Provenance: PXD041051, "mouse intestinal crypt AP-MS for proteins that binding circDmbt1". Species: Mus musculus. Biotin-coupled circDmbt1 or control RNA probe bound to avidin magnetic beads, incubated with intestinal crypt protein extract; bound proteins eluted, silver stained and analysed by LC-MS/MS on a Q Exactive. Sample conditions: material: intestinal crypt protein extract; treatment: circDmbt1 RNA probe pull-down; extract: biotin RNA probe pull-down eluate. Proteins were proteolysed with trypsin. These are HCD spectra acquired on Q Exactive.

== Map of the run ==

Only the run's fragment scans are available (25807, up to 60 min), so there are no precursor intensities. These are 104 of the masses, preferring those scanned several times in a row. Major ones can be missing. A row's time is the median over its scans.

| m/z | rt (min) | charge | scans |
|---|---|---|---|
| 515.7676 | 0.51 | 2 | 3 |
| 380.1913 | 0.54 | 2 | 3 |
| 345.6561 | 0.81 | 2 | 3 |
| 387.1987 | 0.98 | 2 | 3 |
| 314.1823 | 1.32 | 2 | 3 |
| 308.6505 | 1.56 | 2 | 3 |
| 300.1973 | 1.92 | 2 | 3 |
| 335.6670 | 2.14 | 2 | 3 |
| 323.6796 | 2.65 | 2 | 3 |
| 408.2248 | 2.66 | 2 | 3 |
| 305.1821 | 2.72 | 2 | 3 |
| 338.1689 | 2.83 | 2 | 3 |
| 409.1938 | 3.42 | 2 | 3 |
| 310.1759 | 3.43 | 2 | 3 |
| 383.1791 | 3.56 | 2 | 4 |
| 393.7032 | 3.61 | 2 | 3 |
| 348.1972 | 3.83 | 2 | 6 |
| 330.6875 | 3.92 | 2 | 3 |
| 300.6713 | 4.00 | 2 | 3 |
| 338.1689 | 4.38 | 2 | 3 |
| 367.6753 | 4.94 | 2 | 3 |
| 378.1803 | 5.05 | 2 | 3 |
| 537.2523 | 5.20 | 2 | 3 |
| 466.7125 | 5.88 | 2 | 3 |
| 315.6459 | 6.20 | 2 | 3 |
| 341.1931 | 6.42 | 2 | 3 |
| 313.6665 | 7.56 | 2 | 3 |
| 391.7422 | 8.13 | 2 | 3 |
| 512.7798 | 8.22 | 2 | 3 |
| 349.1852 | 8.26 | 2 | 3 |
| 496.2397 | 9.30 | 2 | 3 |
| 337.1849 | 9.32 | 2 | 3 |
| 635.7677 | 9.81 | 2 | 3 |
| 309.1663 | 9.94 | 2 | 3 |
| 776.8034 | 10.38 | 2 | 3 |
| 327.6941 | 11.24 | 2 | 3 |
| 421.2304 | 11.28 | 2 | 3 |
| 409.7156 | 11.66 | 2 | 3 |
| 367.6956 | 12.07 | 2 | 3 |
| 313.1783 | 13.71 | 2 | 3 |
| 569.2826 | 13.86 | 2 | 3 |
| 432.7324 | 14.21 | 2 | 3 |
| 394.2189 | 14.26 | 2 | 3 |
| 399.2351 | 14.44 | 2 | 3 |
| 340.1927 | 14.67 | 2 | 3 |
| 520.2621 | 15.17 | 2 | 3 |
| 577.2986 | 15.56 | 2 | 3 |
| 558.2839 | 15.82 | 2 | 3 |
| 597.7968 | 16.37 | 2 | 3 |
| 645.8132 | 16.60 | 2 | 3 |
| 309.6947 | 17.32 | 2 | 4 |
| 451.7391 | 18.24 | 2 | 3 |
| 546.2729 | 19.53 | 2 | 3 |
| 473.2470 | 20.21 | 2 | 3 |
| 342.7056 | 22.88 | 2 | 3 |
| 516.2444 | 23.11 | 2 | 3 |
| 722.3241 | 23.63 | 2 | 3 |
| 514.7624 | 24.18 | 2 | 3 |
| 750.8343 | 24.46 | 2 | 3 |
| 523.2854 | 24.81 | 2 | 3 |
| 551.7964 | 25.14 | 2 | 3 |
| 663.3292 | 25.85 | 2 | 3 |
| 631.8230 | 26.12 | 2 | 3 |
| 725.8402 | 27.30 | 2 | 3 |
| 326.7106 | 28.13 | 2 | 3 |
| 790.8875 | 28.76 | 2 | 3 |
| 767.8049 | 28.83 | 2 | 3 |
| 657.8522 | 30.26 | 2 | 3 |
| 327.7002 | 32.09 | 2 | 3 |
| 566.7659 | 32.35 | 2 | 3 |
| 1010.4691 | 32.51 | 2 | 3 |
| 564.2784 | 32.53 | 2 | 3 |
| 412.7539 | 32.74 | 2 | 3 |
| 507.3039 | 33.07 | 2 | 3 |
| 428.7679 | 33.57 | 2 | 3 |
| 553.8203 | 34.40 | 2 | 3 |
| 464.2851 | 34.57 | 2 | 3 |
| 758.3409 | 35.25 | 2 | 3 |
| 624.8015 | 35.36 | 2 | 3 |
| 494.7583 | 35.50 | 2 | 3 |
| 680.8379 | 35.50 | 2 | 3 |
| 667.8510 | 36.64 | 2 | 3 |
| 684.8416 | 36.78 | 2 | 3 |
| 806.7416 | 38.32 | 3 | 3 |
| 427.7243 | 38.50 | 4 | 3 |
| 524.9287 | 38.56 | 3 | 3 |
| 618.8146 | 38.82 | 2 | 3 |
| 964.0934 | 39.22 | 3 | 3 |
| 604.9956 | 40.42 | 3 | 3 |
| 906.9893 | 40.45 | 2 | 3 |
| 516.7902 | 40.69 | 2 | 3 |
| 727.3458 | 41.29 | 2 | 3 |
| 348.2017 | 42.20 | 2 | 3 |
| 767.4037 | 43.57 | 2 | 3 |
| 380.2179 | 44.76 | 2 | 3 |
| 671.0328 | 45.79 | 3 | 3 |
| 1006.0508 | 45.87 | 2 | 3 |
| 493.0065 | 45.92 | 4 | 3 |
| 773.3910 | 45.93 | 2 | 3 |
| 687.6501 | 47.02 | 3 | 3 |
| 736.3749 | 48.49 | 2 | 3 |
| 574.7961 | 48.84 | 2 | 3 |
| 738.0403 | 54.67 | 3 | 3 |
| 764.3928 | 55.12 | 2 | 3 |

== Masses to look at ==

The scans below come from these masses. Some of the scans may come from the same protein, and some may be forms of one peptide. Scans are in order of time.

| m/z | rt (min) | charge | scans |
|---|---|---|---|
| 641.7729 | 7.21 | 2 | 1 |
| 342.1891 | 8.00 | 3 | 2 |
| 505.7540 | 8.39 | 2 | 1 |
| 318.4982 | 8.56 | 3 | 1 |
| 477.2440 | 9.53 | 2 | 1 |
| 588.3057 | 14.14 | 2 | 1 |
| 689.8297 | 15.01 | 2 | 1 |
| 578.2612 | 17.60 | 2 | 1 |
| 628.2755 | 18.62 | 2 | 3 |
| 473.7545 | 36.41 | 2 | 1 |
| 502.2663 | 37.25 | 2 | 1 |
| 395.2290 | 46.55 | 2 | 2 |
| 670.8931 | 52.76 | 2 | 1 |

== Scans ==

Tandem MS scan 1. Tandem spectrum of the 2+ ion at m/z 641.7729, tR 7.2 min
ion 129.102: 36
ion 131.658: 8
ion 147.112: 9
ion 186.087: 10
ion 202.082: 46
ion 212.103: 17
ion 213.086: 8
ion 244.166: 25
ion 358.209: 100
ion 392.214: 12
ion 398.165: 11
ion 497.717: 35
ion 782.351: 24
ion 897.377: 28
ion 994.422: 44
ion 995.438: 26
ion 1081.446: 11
Annotation: y1 +K = 147.112; y4 +TSG = 392.214; y8 = 782.351; y9 +D = 897.377; y10 +P = 994.422; y10++ = 497.717; y11 +S = 1081.446; b2 +SN = 202.082; y1-H2O = 129.102; internal PD = 213.086
Proposed peptide: SNSPDSSTDTSGK
P(correct): 99%
Close rivals: none
Protein: Poly(A) RNA polymerase, mitochondrial (Mtpap, Q9D0D3)

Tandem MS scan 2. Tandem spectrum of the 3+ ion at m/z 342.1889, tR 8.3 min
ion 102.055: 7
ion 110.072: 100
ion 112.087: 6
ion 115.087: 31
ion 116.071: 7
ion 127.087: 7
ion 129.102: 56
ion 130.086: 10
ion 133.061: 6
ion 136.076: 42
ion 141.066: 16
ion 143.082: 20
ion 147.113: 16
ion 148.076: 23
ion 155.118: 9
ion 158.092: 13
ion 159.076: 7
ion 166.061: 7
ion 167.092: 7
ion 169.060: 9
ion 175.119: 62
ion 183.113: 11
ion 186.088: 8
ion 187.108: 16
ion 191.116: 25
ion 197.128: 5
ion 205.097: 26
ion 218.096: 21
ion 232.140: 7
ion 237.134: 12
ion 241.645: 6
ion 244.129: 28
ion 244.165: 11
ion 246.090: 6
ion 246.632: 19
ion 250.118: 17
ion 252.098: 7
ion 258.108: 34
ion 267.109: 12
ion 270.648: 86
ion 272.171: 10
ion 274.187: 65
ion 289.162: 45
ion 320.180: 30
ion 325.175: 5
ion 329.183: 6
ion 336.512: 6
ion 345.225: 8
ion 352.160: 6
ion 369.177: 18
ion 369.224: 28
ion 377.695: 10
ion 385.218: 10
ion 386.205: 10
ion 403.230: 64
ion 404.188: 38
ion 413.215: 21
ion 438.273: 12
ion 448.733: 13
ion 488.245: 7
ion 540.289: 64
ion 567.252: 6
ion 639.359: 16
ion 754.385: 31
Annotation: y1 +R = 175.119; y2 +V = 274.187; y3 +E = 403.230; y4 +H = 540.289; y4++ = 270.648; y5 +V = 639.359; y5++ = 320.180; y6 +D = 754.385; y6++ = 377.695; y7++ +A = 413.215; y8++ +A = 448.733; b4 = 386.205; y1-NH3 = 158.092; y3-H2O = 385.218; b2-NH3 = 183.113; b3-H2O++ = 127.087; b4-NH3 = 369.177; parent-NH3+++ = 336.512; internal AA-CO = 115.087; internal AA = 143.082; internal VH = 237.134; internal AAD = 258.108; internal HE = 267.109; internal DVH = 352.160; imm E = 102.055; imm H = 110.072; imm R-NH3 = 112.087
Proposed peptide: KAADVHEVR
P(correct): 99%
Close rivals: none
Protein: Pyruvate kinase PKM (Pkm, P52480)

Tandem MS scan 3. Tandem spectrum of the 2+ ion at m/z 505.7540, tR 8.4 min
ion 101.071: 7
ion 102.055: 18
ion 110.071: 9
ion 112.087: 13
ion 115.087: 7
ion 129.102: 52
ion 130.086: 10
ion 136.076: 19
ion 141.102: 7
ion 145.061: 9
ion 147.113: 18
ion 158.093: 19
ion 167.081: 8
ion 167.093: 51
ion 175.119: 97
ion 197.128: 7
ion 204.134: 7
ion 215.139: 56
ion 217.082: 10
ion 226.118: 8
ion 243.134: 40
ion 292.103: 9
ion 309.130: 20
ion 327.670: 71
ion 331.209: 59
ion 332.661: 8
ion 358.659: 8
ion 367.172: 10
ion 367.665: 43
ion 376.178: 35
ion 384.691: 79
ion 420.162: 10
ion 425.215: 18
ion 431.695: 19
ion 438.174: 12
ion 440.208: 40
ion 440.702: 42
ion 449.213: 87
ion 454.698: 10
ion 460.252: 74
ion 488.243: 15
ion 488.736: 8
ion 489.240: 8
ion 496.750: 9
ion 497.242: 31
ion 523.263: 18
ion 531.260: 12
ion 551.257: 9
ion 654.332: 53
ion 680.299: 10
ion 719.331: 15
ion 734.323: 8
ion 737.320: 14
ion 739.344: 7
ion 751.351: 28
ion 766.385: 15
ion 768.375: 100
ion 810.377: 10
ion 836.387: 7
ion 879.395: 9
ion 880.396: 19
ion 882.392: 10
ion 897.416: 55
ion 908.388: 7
Annotation: y1 +R = 175.119; y3 +GV = 331.209; y4 +E = 460.252; y5 +H[Carbamidomethyl] = 654.332; y5++ = 327.670; y6 +N = 768.375; y6++ = 384.691; y7 +E = 897.416; y7++ = 449.213; b2 +IE = 243.134; b4 +NH[Carbamidomethyl] = 551.257; b5 +E = 680.299; b6 +G = 737.320; b7 +V = 836.387; y1-NH3 = 158.093; y6-NH3 = 751.351; y6-NH3++ = 376.178; y7-NH3 = 880.396; y7-H2O++ = 440.208; y7-NH3++ = 440.702; a2 = 215.139; a4 = 523.263; parent-H2O++ = 496.750; parent-NH3++ = 497.242; internal NH[Carbamidomethyl] = 309.130; internal ENH[Carbamidomethyl]-H2O = 420.162; internal ENH[Carbamidomethyl] = 438.174; imm E = 102.055; imm H = 110.071; imm R-NH3 = 112.087
Proposed peptide: IENH[Carbamidomethyl]EGVR
P(correct): 90%
Close rivals: none
Protein: Pyruvate kinase PKM (Pkm, P52480)

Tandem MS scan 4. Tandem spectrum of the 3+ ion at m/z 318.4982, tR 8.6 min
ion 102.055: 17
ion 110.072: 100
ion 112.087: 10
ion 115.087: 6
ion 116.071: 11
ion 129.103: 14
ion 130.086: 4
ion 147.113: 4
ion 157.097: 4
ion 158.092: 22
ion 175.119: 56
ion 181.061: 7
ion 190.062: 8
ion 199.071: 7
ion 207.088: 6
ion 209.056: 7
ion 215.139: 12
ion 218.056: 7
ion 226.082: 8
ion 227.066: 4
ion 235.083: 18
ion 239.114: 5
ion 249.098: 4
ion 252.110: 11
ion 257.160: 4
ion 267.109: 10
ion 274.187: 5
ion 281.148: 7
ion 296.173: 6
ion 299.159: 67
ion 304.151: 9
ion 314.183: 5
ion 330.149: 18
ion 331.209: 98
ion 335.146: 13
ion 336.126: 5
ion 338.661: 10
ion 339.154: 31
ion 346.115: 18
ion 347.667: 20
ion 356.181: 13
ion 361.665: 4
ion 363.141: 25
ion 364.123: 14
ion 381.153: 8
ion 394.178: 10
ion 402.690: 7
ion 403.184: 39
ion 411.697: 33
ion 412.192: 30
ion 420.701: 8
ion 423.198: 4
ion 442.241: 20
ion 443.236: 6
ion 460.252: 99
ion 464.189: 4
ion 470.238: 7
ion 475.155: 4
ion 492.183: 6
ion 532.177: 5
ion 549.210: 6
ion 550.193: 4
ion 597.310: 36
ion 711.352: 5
Relative to scan 3, this peptide measures about 57.02 Da lighter. The peaks in common include that scan's y1, y3 and y4. Shifted by that mass, divided by the ion's charge: scan 3's y5 to 597.310, y5++ to 299.159, y6 to 711.352, y6++ to 356.181, y7++ to 420.701.
Annotation: y1 +R = 175.119; y2 +V = 274.187; y3 +G = 331.209; y4 +E = 460.252; y5 +H = 597.310; y5++ = 299.159; y6 +N = 711.352; y6++ = 356.181; y7++ +E = 420.701; y1-NH3 = 158.092; y2-NH3 = 257.160; y3-NH3 = 314.183; y4-H2O = 442.241; y6-NH3++ = 347.667; y7-H2O++ = 411.697; y7-NH3++ = 412.192; a2 = 215.139; internal GV-CO = 129.103; internal GV = 157.097; internal HE-CO = 239.114; internal HE-H2O = 249.098; internal NH = 252.110; internal HE = 267.109; internal ENH-H2O = 363.141; internal ENH = 381.153; internal HEGV = 423.198; imm E = 102.055; imm H = 110.072; imm R-NH3 = 112.087
Proposed peptide: IENHEGVR
P(correct): 99%
Close rivals: none
Protein: Pyruvate kinase PKM (Pkm, P52480)

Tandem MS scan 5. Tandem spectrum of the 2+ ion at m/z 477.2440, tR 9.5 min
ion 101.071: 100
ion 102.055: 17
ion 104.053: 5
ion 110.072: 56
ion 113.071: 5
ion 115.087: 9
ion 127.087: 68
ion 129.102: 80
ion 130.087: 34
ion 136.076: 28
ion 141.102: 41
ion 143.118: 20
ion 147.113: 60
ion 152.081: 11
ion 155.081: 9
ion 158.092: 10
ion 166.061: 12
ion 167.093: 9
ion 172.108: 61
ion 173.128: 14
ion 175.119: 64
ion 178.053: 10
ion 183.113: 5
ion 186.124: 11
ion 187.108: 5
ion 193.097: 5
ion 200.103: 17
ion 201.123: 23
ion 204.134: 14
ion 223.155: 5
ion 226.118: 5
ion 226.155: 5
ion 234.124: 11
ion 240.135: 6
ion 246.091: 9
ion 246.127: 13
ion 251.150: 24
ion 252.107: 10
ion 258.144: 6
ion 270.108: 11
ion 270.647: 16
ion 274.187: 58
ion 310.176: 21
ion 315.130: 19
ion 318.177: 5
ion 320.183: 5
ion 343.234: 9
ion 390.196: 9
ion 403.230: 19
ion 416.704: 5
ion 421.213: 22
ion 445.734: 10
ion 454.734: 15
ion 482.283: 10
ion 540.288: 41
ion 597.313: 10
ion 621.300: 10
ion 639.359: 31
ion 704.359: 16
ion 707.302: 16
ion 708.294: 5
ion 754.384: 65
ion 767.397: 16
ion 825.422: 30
Relative to scan 2, this peptide measures about 71.07 Da lighter. Shared peaks include scan 2's y1, y2, y3, y4, y4++, y5, y5++ and y6. Shifted by that mass: scan 2's b4 to 315.130 (b3 here).
Annotation: y1 +R = 175.119; y2 +V = 274.187; y3 +E = 403.230; y4 +H = 540.288; y4++ = 270.647; y5 +V = 639.359; y5++ = 320.183; y6 +D = 754.384; y7 +A = 825.422; b2 +[Carbamidomethyl]-AA = 200.103; b3 +D = 315.130; y1-NH3 = 158.092; a1 = 101.071; a2 = 172.108; imm E = 102.055; imm H = 110.072
Proposed peptide: [Carbamidomethyl]-AADVHEVR
P(correct): 85%
Close rivals: none
Protein: Pyruvate kinase PKM (Pkm, P52480)

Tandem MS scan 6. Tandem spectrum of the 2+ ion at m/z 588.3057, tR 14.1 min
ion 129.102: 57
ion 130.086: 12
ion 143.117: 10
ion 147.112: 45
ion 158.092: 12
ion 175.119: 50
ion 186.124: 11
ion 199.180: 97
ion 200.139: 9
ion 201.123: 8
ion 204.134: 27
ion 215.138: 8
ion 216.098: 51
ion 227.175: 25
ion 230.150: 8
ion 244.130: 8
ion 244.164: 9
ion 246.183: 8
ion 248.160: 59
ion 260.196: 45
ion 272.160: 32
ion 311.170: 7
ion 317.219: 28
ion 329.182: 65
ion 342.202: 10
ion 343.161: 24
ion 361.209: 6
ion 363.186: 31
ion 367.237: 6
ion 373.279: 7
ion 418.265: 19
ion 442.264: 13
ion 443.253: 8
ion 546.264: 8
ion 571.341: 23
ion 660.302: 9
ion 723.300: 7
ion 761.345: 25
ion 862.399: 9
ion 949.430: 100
Annotation: y1 +R = 175.119; y5 = 546.264; y6 +N = 660.302; y7 +T = 761.345; y8 +T = 862.399; y9 +S = 949.430; b2 +II = 227.175; y1-NH3 = 158.092; a2 = 199.180
Proposed peptide: IISTTNGGQER
P(correct): 95%
Close rivals: none
Protein: Amine oxidase [flavin-containing] B (Maob, Q8BW75)

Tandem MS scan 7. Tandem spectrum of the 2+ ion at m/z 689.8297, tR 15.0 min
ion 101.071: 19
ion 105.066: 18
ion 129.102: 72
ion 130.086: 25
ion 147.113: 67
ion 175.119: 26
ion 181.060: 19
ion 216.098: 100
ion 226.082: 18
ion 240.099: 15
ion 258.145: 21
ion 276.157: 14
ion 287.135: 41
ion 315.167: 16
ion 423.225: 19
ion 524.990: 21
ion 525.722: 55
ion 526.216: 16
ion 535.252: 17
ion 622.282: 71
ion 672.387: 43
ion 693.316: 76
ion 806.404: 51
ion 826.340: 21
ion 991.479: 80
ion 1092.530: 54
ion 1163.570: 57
Annotation: y1 +R = 175.119; y5 = 535.252; y6 +S = 622.282; y7 +A = 693.316; y8 +L = 806.404; y10 +GQ = 991.479; y11 +T = 1092.530; y12 +A = 1163.570; b2 +SQ = 216.098; b3 +A = 287.135; imm Q = 101.071
Proposed peptide: SQATGQLASGSESR
P(correct): 99%
Close rivals: none
Protein: Voltage-gated chloride channel TMC4 (Tmc4, Q7TQ65)

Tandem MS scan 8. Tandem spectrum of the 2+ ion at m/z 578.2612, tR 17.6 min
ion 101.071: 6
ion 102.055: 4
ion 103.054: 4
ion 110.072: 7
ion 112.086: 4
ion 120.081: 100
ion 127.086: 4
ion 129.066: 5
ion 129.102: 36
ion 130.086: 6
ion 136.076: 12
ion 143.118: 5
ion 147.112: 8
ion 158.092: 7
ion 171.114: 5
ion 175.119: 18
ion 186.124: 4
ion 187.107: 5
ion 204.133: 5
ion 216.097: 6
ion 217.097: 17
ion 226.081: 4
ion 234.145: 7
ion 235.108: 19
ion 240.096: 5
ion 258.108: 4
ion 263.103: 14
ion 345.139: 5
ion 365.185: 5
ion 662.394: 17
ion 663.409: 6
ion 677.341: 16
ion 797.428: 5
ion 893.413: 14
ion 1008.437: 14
Annotation: y1 +K = 147.112; y2 +S = 234.145; y6 = 677.341; y8 +DT = 893.413; y9 +D = 1008.437; b2 +FD = 263.103; y1-H2O = 129.102; y1-NH3 = 130.086; a2 = 235.108; internal VS = 187.107; internal SQ = 216.097; internal QE-H2O = 240.096; internal QE = 258.108; internal SQE = 345.139; imm Q = 101.071; imm E = 102.055; imm F = 120.081
Proposed peptide: FDDTSQEVSK
P(correct): 99%
Close rivals: none
Protein: Uveal autoantigen with coiled-coil domains and ankyrin repeats (Uaca, Q8CGB3)

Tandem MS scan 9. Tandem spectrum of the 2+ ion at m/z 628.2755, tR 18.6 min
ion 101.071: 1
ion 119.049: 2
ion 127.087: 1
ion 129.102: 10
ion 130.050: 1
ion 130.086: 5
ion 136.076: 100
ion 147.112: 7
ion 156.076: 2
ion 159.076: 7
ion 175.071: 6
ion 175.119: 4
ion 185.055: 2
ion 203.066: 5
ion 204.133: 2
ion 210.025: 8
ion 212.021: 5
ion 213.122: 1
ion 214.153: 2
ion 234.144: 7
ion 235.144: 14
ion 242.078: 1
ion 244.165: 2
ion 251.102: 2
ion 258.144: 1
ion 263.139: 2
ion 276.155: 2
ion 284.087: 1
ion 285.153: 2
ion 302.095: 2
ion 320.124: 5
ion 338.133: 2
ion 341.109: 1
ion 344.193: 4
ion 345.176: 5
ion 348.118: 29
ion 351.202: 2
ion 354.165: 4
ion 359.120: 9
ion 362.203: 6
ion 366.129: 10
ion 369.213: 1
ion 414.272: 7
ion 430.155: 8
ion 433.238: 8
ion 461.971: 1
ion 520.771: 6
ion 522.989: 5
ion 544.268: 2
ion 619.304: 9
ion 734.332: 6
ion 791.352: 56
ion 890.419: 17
Annotation: none
Proposed peptide: no reliable match

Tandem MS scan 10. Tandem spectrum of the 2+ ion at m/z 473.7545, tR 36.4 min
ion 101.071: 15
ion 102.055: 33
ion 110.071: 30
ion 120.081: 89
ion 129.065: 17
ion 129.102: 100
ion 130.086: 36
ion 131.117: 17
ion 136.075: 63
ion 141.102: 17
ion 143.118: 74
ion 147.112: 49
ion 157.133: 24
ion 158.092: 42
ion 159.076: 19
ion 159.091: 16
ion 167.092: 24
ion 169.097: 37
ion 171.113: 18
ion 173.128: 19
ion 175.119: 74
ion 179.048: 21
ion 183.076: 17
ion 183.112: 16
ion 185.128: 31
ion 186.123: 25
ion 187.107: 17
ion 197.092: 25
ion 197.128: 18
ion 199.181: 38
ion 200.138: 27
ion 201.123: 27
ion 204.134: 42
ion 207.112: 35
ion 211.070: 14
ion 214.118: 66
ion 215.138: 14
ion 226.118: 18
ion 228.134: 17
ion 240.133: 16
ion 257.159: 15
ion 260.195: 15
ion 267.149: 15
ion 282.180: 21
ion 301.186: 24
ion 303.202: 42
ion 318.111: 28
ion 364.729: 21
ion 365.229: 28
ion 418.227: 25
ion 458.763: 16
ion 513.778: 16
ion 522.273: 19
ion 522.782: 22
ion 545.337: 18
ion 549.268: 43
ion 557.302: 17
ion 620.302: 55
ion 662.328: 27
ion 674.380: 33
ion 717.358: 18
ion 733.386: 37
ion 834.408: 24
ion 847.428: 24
Annotation: y1 +K = 147.112; y2 +G = 204.134; y3 +V = 303.202; y4 +D = 418.227; y5 +M = 549.268; y6 +A = 620.302; y7 +L = 733.386; y8 +N = 847.428; b2 +VN = 214.118; y1-H2O = 129.102; y1-NH3 = 130.086; y2-NH3 = 187.107; b2-NH3 = 197.092; a2 = 186.123; internal AMD = 318.111
Proposed peptide: VNLAMDVGK
P(correct): 99%
Close rivals: none
Protein: Pyruvate kinase PKM (Pkm, P52480)

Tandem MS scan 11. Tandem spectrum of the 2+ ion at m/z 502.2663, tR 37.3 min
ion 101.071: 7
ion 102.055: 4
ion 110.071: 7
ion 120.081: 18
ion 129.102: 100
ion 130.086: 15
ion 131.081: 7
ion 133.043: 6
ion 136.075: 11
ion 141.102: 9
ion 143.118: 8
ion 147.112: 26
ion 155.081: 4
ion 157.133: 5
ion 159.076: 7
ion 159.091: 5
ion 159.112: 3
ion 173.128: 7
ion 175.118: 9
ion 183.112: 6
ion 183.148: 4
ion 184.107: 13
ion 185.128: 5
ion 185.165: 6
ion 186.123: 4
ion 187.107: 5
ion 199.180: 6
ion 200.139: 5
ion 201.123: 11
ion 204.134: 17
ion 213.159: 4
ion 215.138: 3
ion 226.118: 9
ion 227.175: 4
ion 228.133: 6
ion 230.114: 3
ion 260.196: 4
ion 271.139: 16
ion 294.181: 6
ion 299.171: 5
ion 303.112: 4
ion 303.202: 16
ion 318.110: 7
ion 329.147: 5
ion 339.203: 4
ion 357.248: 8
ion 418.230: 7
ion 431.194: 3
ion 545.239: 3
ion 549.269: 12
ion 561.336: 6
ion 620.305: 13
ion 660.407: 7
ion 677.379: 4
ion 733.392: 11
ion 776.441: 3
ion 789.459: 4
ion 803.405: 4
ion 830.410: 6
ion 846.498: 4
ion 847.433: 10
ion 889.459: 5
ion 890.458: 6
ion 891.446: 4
Relative to scan 10, this peptide measures about 57.02 Da heavier. Shared peaks include scan 10's y1, y2, y3, y4, y5, y6, y7 and y8. Moved by the same mass: that scan's b2 to 271.139.
Annotation: y1 +K = 147.112; y2 +G = 204.134; y3 +V = 303.202; y4 +D = 418.230; y5 +M = 549.269; y6 +A = 620.305; y7 +L = 733.392; y8 +N = 847.433; b2 +[Carbamidomethyl]-VN = 271.139; y1-NH3 = 130.086; y2-H2O = 186.123; y2-NH3 = 187.107; y8-NH3 = 830.410; a1 = 129.102; internal LA-CO = 157.133; internal LA = 185.128; internal NL-CO = 200.139; internal NL = 228.133; internal NLA = 299.171; internal AMD = 318.110; internal LAMD = 431.194
Proposed peptide: [Carbamidomethyl]-VNLAMDVGK
P(correct): 90%
Close rivals: none
Protein: Pyruvate kinase PKM (Pkm, P52480)

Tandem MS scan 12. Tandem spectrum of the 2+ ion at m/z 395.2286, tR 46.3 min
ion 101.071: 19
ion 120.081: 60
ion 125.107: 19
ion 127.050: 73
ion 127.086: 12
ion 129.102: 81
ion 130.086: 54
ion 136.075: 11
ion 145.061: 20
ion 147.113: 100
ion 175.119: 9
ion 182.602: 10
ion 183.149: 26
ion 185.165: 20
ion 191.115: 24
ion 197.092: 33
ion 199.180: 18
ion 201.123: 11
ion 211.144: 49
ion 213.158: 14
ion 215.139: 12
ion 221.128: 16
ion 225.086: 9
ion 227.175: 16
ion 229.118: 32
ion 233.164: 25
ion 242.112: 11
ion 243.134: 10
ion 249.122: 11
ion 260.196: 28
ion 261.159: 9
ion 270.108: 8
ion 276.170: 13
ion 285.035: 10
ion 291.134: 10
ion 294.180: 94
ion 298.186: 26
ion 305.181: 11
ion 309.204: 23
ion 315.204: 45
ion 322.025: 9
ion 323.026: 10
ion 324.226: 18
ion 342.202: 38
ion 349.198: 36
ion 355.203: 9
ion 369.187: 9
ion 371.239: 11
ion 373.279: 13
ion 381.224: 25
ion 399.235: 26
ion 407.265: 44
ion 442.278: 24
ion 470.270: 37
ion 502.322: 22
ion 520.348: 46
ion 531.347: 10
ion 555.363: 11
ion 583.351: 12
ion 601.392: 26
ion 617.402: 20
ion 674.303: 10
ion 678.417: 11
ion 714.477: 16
Annotation: none
Proposed peptide: unassigned

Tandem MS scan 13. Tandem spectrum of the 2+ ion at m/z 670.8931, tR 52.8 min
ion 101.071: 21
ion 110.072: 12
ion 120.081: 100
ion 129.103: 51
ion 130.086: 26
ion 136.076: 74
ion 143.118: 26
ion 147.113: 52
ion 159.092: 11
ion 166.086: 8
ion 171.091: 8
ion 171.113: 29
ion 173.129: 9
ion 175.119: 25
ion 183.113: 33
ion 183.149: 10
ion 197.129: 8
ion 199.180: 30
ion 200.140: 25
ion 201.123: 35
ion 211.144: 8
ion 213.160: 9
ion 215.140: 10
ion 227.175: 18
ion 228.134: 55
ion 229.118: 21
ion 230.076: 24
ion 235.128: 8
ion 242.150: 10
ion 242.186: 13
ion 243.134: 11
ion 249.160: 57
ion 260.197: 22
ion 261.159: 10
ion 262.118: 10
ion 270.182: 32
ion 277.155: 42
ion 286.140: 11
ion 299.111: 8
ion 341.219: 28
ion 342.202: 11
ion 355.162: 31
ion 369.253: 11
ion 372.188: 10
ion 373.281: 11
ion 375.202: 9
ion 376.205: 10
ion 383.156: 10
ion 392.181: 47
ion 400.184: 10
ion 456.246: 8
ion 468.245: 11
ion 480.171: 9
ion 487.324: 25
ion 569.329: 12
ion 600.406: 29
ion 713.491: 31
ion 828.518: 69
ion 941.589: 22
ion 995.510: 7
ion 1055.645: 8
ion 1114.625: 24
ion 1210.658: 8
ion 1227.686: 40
Annotation: y1 +K = 147.113; y2 +L = 260.197; y3 +L = 373.281; y4 +N = 487.324; y5 +L = 600.406; y6 +I = 713.491; y7 +D = 828.518; y9 +NL = 1055.645; y11 +GD = 1227.686; b2 +IG = 171.113; b3 +D = 286.140; b4 +N = 400.184; y1-H2O = 129.103; y1-NH3 = 130.086; y2-H2O = 242.186; y11-NH3 = 1210.658; b4-NH3 = 383.156; a2 = 143.118; a4 = 372.188; internal ILN = 341.219; internal LDI = 342.202; internal NLDI = 456.246
Proposed peptide: IGDNLDILNLLK
P(correct): 99%
Close rivals: none
Protein: Uveal autoantigen with coiled-coil domains and ankyrin repeats (Uaca, Q8CGB3)

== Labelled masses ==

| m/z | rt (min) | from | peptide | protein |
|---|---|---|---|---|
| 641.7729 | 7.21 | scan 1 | SNSPDSSTDTSGK | Mtpap |
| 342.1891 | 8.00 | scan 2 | KAADVHEVR | Pkm |
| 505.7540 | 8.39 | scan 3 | IENH[Carbamidomethyl]EGVR | Pkm |
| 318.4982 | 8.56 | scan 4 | IENHEGVR | Pkm |
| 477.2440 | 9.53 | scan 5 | [Carbamidomethyl]-AADVHEVR | Pkm |
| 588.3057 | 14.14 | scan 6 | IISTTNGGQER | Maob |
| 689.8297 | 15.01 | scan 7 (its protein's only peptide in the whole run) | SQATGQLASGSESR | Tmc4 (rests on one peptide) |
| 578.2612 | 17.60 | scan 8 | FDDTSQEVSK | Uaca |
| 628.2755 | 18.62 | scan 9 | not assigned | - |
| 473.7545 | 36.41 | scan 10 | VNLAMDVGK | Pkm |
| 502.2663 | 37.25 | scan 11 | [Carbamidomethyl]-VNLAMDVGK | Pkm |
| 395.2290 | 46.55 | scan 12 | not assigned | - |
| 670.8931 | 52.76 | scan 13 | IGDNLDILNLLK | Uaca |

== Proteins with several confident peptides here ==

- Scans 2, 3, 4, 5, 10 and 11: 4 peptides of Pyruvate kinase PKM (Pkm, P52480). These scans cover residues 247-255, 271-278 and 490-498 of its 531 residues.
- Scans 8 and 13: 2 peptides of Uveal autoantigen with coiled-coil domains and ankyrin repeats (Uaca, Q8CGB3). These scans cover residues 244-255 and 892-901 of its 1411 residues.